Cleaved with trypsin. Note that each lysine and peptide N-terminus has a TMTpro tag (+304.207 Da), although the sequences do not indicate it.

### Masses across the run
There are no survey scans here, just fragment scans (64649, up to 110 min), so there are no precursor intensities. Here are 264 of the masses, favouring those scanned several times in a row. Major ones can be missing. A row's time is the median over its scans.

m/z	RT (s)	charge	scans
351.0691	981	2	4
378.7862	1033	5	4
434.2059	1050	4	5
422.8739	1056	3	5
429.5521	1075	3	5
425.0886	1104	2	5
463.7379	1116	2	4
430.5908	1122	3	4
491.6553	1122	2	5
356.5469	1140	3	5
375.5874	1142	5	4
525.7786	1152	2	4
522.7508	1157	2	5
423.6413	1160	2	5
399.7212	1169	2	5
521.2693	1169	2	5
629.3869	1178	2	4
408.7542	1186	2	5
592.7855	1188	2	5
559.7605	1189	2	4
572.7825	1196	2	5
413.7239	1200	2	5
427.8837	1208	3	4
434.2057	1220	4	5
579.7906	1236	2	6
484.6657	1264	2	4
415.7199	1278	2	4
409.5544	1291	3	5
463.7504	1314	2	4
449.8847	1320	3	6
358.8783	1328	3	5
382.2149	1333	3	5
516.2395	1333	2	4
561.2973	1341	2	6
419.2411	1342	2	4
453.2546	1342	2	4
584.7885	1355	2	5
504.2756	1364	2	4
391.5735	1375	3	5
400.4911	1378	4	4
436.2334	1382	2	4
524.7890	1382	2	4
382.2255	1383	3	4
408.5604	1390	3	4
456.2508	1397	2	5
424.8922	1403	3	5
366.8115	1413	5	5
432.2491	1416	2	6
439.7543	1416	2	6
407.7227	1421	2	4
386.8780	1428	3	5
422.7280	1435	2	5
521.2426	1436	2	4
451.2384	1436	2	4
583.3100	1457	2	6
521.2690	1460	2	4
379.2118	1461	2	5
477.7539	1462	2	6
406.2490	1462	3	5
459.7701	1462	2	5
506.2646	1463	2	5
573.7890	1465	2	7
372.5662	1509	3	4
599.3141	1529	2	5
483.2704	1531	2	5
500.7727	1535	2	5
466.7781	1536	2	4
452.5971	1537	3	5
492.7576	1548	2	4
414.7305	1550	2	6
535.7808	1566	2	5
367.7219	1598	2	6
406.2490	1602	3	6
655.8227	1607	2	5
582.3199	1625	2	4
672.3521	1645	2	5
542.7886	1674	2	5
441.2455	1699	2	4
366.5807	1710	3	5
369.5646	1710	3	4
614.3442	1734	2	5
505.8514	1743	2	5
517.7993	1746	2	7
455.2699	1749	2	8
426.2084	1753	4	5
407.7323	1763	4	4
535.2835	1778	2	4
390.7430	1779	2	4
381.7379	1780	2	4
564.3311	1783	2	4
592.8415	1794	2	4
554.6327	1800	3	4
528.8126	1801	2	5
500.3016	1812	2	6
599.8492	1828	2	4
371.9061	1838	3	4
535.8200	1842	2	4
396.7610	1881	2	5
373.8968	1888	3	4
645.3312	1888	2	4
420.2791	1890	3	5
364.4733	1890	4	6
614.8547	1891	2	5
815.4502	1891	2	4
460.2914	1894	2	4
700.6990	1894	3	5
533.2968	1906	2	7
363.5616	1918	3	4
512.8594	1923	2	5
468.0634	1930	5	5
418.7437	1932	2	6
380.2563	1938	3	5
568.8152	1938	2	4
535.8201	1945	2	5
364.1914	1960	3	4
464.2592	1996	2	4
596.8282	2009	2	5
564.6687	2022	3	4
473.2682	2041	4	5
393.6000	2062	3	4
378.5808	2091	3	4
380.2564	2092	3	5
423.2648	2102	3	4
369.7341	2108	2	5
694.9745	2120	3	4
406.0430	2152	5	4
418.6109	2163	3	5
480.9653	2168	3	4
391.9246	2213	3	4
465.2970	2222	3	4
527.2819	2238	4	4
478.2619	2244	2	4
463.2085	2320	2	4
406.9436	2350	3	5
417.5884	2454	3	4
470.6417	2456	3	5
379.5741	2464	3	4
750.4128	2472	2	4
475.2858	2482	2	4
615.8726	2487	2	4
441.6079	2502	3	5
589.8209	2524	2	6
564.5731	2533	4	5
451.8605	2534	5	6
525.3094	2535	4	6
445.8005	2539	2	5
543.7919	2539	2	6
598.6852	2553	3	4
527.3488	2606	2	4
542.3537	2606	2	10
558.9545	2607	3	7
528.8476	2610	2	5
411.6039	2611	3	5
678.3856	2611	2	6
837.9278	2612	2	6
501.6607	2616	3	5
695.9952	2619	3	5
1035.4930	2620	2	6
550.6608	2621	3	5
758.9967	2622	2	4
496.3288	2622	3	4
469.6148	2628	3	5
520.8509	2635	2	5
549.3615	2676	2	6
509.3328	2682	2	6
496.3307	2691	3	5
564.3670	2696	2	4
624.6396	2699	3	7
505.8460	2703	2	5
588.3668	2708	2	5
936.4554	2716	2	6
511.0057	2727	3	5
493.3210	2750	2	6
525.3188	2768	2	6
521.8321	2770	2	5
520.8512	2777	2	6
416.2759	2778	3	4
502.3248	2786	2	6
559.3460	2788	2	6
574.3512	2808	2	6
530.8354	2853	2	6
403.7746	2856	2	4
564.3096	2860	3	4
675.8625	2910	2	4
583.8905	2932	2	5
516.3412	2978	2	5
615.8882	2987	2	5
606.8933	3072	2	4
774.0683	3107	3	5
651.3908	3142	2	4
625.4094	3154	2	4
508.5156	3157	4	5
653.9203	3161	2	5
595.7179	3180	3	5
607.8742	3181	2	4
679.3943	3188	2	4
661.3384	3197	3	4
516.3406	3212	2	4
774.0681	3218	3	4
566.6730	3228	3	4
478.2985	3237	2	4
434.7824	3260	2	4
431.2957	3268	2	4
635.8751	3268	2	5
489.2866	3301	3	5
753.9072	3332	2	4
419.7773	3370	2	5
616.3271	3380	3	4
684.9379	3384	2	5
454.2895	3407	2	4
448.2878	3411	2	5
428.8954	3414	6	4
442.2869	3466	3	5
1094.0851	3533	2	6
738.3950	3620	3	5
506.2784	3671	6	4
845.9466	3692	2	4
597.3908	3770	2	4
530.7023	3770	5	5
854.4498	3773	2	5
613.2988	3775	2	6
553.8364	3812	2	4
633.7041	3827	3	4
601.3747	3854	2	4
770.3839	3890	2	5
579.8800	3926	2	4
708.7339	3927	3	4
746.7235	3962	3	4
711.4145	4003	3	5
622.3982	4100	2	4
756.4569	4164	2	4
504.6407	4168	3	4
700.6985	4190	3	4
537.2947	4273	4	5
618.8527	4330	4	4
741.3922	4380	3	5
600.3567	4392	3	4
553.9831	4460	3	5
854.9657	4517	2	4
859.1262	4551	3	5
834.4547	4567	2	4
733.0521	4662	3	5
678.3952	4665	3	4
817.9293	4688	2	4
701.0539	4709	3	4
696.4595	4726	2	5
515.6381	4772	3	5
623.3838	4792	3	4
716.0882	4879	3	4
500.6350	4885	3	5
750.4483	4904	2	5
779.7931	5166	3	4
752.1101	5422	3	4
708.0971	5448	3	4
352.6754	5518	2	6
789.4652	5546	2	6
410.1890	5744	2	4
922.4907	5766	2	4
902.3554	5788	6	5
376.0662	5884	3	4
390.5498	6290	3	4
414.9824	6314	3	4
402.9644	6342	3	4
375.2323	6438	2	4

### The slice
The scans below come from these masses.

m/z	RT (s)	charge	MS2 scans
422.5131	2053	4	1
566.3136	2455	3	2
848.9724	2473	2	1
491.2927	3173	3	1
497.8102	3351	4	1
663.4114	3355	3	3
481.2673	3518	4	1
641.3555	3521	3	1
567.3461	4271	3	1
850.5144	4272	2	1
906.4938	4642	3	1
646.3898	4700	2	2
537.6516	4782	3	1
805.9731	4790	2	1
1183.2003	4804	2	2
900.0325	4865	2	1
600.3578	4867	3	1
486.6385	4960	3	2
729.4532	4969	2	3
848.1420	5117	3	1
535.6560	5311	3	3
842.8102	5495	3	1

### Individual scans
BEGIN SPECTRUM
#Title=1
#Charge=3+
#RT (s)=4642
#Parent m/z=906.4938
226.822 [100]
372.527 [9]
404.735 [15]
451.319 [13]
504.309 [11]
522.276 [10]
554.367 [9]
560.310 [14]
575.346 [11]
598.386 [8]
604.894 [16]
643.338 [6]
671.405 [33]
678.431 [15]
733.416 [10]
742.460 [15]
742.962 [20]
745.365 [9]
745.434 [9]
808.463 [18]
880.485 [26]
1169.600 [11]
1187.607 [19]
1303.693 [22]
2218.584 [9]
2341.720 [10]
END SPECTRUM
Candidates, best first:
* AQATGFYGSLLPSPDVHGYK isolated at M+1 - secure
Ion assignments:
451.319  y1
671.405  y3
808.463  y4
404.735  y4 2+
560.310  y7 2+
1303.693  y9
504.309  b2
575.346  b3
733.416  b5
880.485  b6
1187.607  b9
1169.600  b9-H2O

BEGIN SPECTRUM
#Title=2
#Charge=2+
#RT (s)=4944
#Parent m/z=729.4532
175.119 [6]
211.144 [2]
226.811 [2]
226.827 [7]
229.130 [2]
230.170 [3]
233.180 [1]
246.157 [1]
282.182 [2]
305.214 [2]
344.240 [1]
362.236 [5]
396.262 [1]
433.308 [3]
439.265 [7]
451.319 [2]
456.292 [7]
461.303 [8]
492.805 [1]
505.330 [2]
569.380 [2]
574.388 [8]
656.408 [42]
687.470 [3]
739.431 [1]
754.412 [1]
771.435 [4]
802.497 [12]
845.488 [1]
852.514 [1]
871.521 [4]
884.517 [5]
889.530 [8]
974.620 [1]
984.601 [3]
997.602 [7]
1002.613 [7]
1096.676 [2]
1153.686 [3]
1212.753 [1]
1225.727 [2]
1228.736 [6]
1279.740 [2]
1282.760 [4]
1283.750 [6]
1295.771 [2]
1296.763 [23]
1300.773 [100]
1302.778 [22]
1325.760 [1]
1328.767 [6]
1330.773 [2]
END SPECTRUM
Candidates, best first:
* GVILDSLPIAR - secure
Ion assignments:
175.119  y1
246.157  y2
456.292  y4
569.380  y5
656.408  y6
771.435  y7
884.517  y8
997.602  y9
1096.676  y10
362.236  b1
461.303  b2
574.388  b3
687.470  b4
802.497  b5
889.530  b6
1002.613  b7
1212.753  b9
229.130  y2-NH3
439.265  y4-NH3
754.412  y7-NH3
871.521  b6-H2O
984.601  b7-H2O
433.308  a2
974.620  a7
211.144  int. LP
282.182  int. PIA
305.214  tag ion

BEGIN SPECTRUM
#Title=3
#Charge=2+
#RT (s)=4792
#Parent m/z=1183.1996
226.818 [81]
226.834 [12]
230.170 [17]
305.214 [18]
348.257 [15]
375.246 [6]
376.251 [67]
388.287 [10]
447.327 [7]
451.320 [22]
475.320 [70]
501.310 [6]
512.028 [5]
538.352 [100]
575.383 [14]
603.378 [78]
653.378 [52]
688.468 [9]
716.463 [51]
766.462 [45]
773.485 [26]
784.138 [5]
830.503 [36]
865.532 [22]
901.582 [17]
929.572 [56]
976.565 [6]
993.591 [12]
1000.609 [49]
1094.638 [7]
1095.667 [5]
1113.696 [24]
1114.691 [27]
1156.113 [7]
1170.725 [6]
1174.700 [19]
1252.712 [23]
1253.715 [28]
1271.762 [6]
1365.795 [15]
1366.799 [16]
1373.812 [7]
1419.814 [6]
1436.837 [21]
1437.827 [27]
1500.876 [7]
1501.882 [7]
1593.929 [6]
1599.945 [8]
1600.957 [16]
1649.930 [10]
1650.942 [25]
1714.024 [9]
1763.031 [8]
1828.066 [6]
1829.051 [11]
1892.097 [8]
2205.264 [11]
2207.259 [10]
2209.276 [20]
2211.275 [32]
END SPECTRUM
Candidates, best first: no confident match

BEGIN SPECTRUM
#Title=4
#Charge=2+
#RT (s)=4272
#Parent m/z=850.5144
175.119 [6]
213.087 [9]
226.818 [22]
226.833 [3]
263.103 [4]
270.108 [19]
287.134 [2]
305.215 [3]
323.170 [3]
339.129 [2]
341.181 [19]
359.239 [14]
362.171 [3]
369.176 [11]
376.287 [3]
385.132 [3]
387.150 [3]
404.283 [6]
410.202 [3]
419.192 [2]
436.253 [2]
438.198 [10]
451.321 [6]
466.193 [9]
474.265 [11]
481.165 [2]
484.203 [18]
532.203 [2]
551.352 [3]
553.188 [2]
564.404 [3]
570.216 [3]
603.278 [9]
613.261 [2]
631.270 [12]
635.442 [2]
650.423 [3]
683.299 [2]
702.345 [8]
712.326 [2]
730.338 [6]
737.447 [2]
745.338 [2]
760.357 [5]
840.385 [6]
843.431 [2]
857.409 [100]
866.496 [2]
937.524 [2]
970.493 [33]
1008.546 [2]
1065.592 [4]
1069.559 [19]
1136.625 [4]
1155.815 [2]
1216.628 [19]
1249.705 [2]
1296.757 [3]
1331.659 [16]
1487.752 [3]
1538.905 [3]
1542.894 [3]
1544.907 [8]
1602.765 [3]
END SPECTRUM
Candidates, best first:
* VFVSEAQAIK - probable
Ion assignments:
451.321  y1
564.404  y2
635.442  y3
1296.757  y9
404.283  b1
551.352  b2
650.423  b3
737.447  b4
866.496  b5
937.524  b6
1065.592  b7
1136.625  b8
1249.705  b9
376.287  a1
305.215  tag ion

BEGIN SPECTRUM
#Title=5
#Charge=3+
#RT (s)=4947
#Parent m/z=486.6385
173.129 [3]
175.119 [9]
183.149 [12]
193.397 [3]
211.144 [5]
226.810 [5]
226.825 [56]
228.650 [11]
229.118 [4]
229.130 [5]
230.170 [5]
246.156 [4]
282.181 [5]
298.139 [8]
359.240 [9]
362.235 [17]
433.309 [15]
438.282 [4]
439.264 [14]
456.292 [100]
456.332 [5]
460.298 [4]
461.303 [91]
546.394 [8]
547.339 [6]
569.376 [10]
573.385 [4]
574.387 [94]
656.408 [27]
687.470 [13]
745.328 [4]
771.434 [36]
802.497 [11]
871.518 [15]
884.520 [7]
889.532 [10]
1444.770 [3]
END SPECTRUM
The same neutral mass as scan 2, at another charge and at about the same time. Shared peaks include that scan's b6, y1, y2, y4, y5, y6, y7 and y8.
Candidates, best first:
* GVILDSLPIAR - secure
Ion assignments:
175.119  y1
246.156  y2
359.240  y3
456.292  y4
228.650  y4 2+
569.376  y5
656.408  y6
771.434  y7
884.520  y8
362.235  b1
461.303  b2
574.387  b3
687.470  b4
802.497  b5
889.532  b6
229.130  y2-NH3
438.282  y4-H2O
439.264  y4-NH3
871.518  b6-H2O
433.309  a2
546.394  a3
183.149  int. LP-CO
211.144  int. LP
229.118  int. LD
282.181  int. PIA

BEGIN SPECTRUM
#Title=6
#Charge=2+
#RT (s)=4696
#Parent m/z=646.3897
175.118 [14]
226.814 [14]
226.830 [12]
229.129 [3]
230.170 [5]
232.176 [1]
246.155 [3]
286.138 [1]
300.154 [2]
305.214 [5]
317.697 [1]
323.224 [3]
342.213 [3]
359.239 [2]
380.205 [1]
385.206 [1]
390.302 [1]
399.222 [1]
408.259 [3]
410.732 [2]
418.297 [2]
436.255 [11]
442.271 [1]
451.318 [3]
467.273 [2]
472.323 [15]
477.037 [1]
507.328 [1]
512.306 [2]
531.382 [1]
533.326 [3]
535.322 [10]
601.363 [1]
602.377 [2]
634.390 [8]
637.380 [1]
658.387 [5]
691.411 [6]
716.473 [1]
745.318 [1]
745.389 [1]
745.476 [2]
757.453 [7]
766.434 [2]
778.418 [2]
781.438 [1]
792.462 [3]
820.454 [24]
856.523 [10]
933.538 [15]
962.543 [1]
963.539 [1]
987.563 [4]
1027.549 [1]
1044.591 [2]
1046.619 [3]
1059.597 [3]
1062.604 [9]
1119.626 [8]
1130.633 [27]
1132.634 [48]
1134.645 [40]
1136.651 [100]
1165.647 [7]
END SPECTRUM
Candidates, best first:
* MVVGELLAR - secure
Ion assignments:
175.118  y1
246.155  y2
359.239  y3
472.323  y4
601.363  y5
658.387  y6
757.453  y7
856.523  y8
436.255  b1
535.322  b2
634.390  b3
691.411  b4
820.454  b5
933.538  b6
1046.619  b7
229.129  y2-NH3
342.213  y3-NH3
408.259  a1
507.328  a2
792.462  a5
637.380  parent-H2O 2+
286.138  int. VGE
300.154  int. GEL
385.206  int. VVGE
399.222  int. VGEL
305.214  tag ion

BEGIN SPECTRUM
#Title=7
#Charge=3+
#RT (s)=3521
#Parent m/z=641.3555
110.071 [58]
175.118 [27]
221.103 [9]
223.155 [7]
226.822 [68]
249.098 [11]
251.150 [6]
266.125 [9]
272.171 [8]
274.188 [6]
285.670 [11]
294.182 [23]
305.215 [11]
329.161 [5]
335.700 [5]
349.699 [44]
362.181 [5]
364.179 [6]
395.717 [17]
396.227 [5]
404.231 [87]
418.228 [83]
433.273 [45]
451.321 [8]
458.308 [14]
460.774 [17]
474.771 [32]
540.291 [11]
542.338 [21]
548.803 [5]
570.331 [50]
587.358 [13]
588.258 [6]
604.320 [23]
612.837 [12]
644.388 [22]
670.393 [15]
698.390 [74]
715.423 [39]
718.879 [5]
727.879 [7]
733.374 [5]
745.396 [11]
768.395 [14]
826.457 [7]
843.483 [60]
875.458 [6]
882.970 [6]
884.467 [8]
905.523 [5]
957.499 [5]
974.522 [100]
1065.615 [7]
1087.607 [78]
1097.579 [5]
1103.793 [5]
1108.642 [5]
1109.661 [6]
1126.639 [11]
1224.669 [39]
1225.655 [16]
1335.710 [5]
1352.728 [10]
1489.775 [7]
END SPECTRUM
Candidates, best first:
* QHQHLMQAWAIVR - secure
Ion assignments:
175.118  y1
274.188  y2
458.308  y4
644.388  y5
715.423  y6
843.483  y7
974.522  y8
1087.607  y9
1224.669  y10
612.837  y10 2+
1352.728  y11
1489.775  y12
745.396  y12 2+
433.273  b1
570.331  b2
285.670  b2 2+
698.390  b3
349.699  b3 2+
418.228  b4 2+
474.771  b5 2+
540.291  b6 2+
604.320  b7 2+
768.395  b10 2+
826.457  y7-NH3
957.499  y8-NH3
1335.710  y11-NH3
542.338  a2
670.393  a3
223.155  int. HL-CO
251.150  int. HL
266.125  int. HQ
329.161  int. AWA
110.071  imm H
305.215  tag ion

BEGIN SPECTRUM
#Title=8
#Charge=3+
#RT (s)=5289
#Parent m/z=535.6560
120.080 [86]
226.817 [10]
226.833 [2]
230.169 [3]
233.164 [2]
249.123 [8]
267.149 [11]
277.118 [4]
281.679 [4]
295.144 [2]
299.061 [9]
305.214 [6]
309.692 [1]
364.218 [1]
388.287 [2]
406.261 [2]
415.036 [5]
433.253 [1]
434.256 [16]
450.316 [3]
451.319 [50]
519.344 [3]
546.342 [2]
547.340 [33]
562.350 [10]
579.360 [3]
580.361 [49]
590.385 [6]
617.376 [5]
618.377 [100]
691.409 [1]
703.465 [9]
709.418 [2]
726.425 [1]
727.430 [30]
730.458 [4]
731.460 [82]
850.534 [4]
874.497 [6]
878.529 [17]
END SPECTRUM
Candidates, best first:
* ELALFFEK - secure
Ion assignments:
451.319  y1
580.361  y2
727.430  y3
364.218  y3 2+
874.497  y4
434.256  b1
547.340  b2
618.377  b3
731.460  b4
878.529  b5
562.350  y2-H2O
281.679  y2-H2O 2+
709.418  y3-H2O
406.261  a1
519.344  a2
590.385  a3
703.465  a4
850.534  a5
249.123  int. FE-CO
267.149  int. FF-CO
277.118  int. FE
295.144  int. FF
120.080  imm F
305.214  tag ion

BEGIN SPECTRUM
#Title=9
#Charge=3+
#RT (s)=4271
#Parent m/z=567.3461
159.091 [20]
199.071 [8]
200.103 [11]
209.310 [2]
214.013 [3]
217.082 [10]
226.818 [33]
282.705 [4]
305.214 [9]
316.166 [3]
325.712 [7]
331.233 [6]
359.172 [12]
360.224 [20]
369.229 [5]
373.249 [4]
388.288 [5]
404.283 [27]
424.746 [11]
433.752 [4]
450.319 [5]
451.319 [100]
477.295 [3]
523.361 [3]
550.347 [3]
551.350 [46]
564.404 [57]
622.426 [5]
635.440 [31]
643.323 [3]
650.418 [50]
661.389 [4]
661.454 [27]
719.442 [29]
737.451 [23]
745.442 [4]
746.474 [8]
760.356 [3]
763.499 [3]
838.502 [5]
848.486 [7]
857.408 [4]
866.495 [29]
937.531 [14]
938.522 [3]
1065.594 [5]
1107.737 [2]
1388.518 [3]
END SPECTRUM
The same neutral mass as scan 4, in a different charge state and at about the same time. Shared peaks include scan 4's b3, b4, b5, b6, b7, y1, y2 and y3.
Candidates, best first:
* VFVSEAQAIK - secure
Ion assignments:
451.319  y1
564.404  y2
282.705  y2 2+
635.440  y3
763.499  y4
404.283  b1
551.350  b2
650.418  b3
737.451  b4
866.495  b5
937.531  b6
1065.594  b7
746.474  y4-NH3
719.442  b4-H2O
848.486  b5-H2O
523.361  a2
622.426  a3
838.502  a5
199.071  int. SE-H2O
200.103  int. AQ
217.082  int. SE
305.214  tag ion

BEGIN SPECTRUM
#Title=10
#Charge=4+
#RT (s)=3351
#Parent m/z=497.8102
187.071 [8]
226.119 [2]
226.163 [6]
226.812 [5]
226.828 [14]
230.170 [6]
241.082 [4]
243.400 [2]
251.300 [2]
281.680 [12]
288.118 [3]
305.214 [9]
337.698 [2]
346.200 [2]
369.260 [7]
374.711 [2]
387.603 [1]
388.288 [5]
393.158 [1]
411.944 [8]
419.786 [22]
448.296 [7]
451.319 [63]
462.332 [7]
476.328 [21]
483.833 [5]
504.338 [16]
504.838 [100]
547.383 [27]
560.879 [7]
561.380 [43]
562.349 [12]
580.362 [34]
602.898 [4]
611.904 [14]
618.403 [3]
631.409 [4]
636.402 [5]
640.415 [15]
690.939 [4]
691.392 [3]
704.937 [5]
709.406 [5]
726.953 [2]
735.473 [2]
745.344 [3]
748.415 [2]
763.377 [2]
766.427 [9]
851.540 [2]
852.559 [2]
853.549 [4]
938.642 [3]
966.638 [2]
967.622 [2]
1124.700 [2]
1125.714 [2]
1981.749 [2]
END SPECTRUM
Candidates, best first:
* KTLGLTGEEK - secure
Ion assignments:
451.319  y1
226.163  y1 2+
580.362  y2
709.406  y3
766.427  y4
369.260  b1 2+
419.786  b2 2+
476.328  b3 2+
504.838  b4 2+
561.380  b5 2+
611.904  b6 2+
640.415  b7 2+
704.937  b8 2+
562.349  y2-H2O
281.680  y2-H2O 2+
691.392  y3-H2O
346.200  y3-H2O 2+
748.415  y4-H2O
374.711  y4-H2O 2+
602.898  b6-H2O 2+
631.409  b7-H2O 2+
187.071  int. GE
288.118  int. TGE
305.214  tag ion

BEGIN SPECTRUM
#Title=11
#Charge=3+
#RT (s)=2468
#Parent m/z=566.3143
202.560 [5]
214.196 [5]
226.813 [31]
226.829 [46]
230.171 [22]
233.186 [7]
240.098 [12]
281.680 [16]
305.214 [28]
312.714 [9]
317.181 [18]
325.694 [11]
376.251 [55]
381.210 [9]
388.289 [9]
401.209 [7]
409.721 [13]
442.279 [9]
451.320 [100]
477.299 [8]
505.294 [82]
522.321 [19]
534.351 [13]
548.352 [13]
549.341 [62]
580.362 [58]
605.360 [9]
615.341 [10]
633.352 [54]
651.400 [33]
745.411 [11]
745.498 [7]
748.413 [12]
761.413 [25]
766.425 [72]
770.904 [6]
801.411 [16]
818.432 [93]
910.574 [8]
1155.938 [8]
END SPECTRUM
Candidates, best first:
* AEQQGIDAEK - secure
Ion assignments:
451.320  y1
580.362  y2
651.400  y3
766.425  y4
376.251  b1
505.294  b2
633.352  b3
761.413  b4
818.432  b5
281.680  y2-H2O 2+
748.413  y4-H2O
615.341  b3-H2O
801.411  b5-NH3
477.299  a2
605.360  a3
305.214  tag ion

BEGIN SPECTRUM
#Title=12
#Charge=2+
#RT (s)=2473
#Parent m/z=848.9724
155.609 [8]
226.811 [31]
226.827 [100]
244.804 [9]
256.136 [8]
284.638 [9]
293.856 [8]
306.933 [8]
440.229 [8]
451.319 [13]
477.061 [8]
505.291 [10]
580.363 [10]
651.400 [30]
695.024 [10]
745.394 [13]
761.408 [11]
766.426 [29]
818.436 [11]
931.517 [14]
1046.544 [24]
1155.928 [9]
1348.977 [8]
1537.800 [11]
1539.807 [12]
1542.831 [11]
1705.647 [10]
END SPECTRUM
The same neutral mass as scan 11, at another charge and at about the same time. Shared peaks include scan 11's b2, b4, b5, y1, y2, y3 and y4.
Candidates, best first:
* AEQQGIDAEK - secure
Ion assignments:
451.319  y1
580.363  y2
651.400  y3
766.426  y4
505.291  b2
761.408  b4
818.436  b5
931.517  b6
1046.544  b7

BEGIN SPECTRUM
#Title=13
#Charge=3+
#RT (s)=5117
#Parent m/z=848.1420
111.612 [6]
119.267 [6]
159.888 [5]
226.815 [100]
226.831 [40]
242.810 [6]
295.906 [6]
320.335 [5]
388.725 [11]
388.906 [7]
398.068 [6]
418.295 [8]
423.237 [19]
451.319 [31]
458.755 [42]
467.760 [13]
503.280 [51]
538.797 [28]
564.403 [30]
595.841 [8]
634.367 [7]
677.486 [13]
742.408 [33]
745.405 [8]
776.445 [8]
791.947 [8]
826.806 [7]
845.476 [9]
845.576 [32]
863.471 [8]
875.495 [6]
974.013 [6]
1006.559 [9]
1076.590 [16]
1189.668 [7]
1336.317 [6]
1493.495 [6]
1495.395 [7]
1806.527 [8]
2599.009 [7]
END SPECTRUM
Candidates, best first:
* ITDAASAAALMTEM(ox)PAIIK - favoured
* ITDAASAAALM(ox)TEMPAIIK - outside chance
Ion assignments for the leading candidate:
451.319  y1
564.403  y2
677.486  y3
845.576  y5
418.295  b1
634.367  b3
776.445  b5
863.471  b6
1076.590  b9
1189.668  b10
845.476  b6-H2O
826.806  parent-CH4SO 3+

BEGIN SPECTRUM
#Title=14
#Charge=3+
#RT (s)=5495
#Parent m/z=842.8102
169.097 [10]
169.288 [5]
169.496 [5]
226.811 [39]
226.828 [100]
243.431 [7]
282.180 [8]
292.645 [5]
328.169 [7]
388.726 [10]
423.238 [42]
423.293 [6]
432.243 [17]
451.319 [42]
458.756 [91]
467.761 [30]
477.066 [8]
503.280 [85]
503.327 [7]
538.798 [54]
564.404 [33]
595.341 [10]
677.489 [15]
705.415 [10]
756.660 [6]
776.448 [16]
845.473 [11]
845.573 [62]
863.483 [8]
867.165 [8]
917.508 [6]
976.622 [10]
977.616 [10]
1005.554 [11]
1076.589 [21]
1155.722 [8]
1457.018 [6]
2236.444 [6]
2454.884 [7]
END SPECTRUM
Candidates, best first:
* ITDAASAAALMTEMPAIIK - secure
Ion assignments:
451.319  y1
564.404  y2
677.489  y3
845.573  y5
423.293  y5 2+
976.622  y6
705.415  b4
776.448  b5
863.483  b6
1005.554  b8
1076.589  b9
595.341  y8-NH3 2+
845.473  b6-H2O
282.180  int. PAI

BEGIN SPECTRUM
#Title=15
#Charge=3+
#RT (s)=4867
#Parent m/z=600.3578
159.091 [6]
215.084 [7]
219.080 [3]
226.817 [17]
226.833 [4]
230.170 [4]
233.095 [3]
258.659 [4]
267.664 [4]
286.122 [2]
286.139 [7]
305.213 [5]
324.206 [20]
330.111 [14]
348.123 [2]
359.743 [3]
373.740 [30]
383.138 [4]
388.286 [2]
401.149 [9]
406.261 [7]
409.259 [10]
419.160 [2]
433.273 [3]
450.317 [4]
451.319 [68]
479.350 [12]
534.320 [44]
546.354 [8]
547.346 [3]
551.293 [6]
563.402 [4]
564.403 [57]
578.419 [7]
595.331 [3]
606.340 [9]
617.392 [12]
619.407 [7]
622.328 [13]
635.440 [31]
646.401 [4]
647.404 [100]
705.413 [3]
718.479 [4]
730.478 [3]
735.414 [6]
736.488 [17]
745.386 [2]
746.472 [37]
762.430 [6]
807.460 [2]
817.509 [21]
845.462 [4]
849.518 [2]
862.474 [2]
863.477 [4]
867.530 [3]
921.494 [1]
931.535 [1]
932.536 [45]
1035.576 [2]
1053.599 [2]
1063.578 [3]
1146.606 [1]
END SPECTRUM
Candidates, best first:
* TQLVADMTALK - secure
Ion assignments:
451.319  y1
564.403  y2
635.440  y3
736.488  y4
867.530  y5
1053.599  y7
406.261  b1
534.320  b2
647.404  b3
746.472  b4
817.509  b5
932.536  b6
1063.578  b7
718.479  y4-H2O
359.743  y4-H2O 2+
849.518  y5-H2O
1035.576  y7-H2O
1146.606  b8-H2O
619.407  a3
215.084  int. MT-H2O
233.095  int. MT
286.139  int. VAD
330.111  int. DMT-H2O
348.123  int. DMT
419.160  int. ADMT
305.213  tag ion

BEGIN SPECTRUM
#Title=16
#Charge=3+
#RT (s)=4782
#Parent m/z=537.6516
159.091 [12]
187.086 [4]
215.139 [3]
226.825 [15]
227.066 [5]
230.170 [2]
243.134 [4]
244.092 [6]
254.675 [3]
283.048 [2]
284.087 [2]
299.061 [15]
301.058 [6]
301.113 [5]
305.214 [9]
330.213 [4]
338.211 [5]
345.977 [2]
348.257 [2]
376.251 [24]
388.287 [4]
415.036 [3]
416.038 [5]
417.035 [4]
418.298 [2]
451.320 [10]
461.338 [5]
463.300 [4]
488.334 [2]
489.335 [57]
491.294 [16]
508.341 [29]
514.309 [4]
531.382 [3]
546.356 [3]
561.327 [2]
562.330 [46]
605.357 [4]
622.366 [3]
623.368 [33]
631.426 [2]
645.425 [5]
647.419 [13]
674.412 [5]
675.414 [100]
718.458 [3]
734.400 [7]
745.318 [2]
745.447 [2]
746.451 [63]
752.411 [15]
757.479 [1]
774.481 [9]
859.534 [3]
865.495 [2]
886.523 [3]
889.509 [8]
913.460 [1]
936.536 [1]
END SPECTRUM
Candidates, best first:
* WALALEDGK - secure
Ion assignments:
451.320  y1
508.341  y2
254.675  y2 2+
623.368  y3
752.411  y4
865.495  y5
936.536  y6
491.294  b1
562.330  b2
675.414  b3
746.451  b4
859.534  b5
605.357  y3-H2O
734.400  y4-H2O
463.300  a1
647.419  a3
718.458  a4
215.139  int. LE-CO
243.134  int. LE
159.091  imm W
305.214  tag ion

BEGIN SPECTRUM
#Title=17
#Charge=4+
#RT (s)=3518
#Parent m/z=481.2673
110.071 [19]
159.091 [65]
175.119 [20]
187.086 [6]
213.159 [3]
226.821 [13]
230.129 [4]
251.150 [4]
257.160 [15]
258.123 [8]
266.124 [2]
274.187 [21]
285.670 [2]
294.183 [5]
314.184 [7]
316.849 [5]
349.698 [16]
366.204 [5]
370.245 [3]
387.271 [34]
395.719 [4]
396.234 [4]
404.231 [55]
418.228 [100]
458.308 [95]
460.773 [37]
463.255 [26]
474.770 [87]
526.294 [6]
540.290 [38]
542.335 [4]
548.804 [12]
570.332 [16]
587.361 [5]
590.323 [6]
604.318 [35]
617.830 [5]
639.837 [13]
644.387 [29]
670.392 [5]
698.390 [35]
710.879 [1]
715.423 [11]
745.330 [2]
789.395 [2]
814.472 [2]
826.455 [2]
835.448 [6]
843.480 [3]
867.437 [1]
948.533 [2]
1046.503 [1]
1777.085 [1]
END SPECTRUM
The same neutral mass as scan 7, at another charge and at about the same time. Shared peaks include that scan's b6 2+, b7 2+, y1, y2, y4, y5, y6 and y7.
Candidates, best first:
* QHQHLMQAWAIVR - secure
Ion assignments:
175.119  y1
274.187  y2
387.271  y3
458.308  y4
644.387  y5
715.423  y6
843.480  y7
570.332  b2
285.670  b2 2+
698.390  b3
349.698  b3 2+
835.448  b4
418.228  b4 2+
948.533  b5
474.770  b5 2+
316.849  b5 3+
540.290  b6 2+
604.318  b7 2+
639.837  b8 2+
257.160  y2-NH3
370.245  y3-NH3
314.184  y5-NH3 2+
826.455  y7-NH3
542.335  a2
670.392  a3
213.159  int. IV
230.129  int. AW-CO
251.150  int. HL
258.123  int. AW
266.124  int. HQ
110.071  imm H
159.091  imm W

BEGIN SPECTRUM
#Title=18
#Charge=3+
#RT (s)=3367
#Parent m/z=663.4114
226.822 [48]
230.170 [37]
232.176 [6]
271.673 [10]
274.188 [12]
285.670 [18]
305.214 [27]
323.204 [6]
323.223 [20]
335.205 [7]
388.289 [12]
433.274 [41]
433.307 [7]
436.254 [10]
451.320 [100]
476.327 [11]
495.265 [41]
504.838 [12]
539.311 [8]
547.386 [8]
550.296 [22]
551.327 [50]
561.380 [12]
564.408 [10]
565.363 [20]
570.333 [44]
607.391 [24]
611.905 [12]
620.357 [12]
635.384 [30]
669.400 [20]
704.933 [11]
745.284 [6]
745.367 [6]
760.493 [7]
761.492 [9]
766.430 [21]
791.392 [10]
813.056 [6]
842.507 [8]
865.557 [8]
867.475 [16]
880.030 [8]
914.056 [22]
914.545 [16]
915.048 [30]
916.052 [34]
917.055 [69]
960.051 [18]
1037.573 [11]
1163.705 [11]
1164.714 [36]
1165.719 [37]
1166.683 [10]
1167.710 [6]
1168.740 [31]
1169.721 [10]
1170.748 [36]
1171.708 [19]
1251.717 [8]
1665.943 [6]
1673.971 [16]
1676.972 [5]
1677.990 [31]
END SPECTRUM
The same neutral mass as scan 10, at another charge and at about the same time. Shared peaks include that scan's b3 2+, b4 2+, b5 2+, b6 2+, b8 2+, y1 and y4.
Candidates, best first:
* KTLGLTGEEK - secure
Ion assignments:
451.320  y1
766.430  y4
867.475  y5
1037.573  y7
1251.717  y9
476.327  b3 2+
504.838  b4 2+
561.380  b5 2+
611.905  b6 2+
704.933  b8 2+
433.307  y1-H2O
305.214  tag ion

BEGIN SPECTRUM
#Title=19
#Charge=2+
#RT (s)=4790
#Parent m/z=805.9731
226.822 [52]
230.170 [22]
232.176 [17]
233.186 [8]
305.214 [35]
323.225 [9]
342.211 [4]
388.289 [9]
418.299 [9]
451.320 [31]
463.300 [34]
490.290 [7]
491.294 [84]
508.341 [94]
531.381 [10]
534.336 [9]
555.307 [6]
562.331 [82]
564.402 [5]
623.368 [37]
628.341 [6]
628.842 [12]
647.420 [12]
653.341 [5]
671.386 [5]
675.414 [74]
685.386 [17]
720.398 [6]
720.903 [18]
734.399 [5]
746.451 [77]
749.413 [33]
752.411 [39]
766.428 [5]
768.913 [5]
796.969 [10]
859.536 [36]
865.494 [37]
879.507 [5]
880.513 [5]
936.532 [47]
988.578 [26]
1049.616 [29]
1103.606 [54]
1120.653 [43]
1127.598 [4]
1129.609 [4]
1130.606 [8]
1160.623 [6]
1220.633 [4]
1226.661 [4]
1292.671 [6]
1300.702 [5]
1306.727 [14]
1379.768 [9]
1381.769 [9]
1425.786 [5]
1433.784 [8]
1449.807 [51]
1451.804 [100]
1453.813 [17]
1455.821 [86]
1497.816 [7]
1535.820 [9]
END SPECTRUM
The same neutral mass as scan 16, at another charge and at about the same time. The peaks in common include that scan's b4, b5, y1, y2, y3, y4, y5 and y6.
Candidates, best first:
* WALALEDGK - secure
Ion assignments:
451.320  y1
508.341  y2
623.368  y3
752.411  y4
865.494  y5
936.532  y6
1049.616  y7
1120.653  y8
491.294  b1
562.331  b2
675.414  b3
746.451  b4
859.536  b5
988.578  b6
1103.606  b7
1160.623  b8
734.399  y4-H2O
463.300  a1
534.336  a2
647.420  a3
796.969  parent-H2O 2+
305.214  tag ion

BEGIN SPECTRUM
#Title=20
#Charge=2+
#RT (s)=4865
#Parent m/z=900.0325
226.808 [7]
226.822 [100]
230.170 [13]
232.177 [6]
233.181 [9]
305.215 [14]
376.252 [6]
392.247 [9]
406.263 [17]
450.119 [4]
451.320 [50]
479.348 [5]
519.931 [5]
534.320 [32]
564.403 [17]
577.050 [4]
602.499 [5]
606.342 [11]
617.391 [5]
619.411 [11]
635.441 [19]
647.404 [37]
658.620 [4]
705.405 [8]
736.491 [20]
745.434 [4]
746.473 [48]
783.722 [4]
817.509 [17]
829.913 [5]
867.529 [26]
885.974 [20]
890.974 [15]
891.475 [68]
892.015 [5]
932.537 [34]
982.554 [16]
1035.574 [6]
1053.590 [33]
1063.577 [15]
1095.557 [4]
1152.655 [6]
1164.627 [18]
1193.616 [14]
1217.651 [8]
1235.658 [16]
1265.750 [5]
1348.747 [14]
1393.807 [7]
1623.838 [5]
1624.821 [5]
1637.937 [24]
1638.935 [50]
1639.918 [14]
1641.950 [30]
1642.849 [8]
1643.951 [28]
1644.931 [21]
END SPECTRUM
The same neutral mass as scan 15, in a different charge state and at about the same time. The peaks in common include scan 15's b6, b7, y1, y2, y3, y4, y5 and y7.
Candidates, best first:
* TQLVADMTALK - secure
Ion assignments:
451.320  y1
564.403  y2
635.441  y3
736.491  y4
867.529  y5
982.554  y6
1053.590  y7
1152.655  y8
1265.750  y9
1393.807  y10
406.263  b1
534.320  b2
647.404  b3
746.473  b4
817.509  b5
932.537  b6
1063.577  b7
1164.627  b8
1235.658  b9
1348.747  b10
1035.574  y7-H2O
1217.651  b9-H2O
619.411  a3
305.215  tag ion

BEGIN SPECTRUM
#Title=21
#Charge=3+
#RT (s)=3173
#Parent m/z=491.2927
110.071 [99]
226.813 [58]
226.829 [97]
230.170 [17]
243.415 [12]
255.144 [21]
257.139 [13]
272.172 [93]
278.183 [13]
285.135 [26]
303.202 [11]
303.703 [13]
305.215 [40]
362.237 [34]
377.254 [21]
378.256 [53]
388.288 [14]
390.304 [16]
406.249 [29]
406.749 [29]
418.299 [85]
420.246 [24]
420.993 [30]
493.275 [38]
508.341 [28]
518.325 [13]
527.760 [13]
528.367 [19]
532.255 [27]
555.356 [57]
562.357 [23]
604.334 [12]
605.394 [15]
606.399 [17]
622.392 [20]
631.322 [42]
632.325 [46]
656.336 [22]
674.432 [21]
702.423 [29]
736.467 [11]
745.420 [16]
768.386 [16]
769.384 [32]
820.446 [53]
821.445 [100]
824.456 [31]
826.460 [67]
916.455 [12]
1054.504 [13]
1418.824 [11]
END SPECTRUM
Candidates, best first: no peptide assigned

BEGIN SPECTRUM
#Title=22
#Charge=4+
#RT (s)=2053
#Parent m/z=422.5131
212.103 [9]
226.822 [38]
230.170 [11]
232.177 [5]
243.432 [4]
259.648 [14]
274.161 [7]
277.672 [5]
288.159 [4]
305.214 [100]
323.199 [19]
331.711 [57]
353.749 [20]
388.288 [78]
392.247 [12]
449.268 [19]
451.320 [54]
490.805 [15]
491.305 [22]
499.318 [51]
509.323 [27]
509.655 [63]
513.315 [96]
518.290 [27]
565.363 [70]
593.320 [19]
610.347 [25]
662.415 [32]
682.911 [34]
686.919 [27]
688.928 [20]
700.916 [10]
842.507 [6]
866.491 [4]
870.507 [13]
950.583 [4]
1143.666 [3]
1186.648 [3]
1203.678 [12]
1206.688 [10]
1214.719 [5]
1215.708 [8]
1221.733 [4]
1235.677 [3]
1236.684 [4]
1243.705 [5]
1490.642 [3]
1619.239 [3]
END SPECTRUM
Candidates, best first:
* SGSGKPNK - secure
Ion assignments:
451.320  y1
565.363  y2
662.415  y3
331.711  y3 2+
392.247  b1
449.268  b2
593.320  b4
513.315  b5 2+
323.199  y3-NH3 2+
518.290  b3-H2O
610.347  b7-NH3 2+
212.103  int. PN
305.214  tag ion

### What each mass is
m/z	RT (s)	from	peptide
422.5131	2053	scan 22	SGSGKPNK
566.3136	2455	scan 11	AEQQGIDAEK
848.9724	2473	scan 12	AEQQGIDAEK
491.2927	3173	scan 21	unassigned
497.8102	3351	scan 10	KTLGLTGEEK
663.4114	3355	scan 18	KTLGLTGEEK
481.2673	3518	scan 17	QHQHLMQAWAIVR
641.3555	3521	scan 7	QHQHLMQAWAIVR
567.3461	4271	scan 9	VFVSEAQAIK
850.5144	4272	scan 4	VFVSEAQAIK
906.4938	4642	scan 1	AQATGFYGSLLPSPDVHGYK isolated at M+1
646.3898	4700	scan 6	MVVGELLAR
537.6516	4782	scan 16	WALALEDGK
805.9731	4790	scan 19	WALALEDGK
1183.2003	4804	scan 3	unassigned
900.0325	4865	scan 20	TQLVADMTALK
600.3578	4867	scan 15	TQLVADMTALK
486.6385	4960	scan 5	GVILDSLPIAR
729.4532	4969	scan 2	GVILDSLPIAR
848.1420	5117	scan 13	ITDAASAAALMTEM(ox)PAIIK (site uncertain)
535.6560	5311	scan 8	ELALFFEK
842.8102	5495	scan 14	ITDAASAAALMTEMPAIIK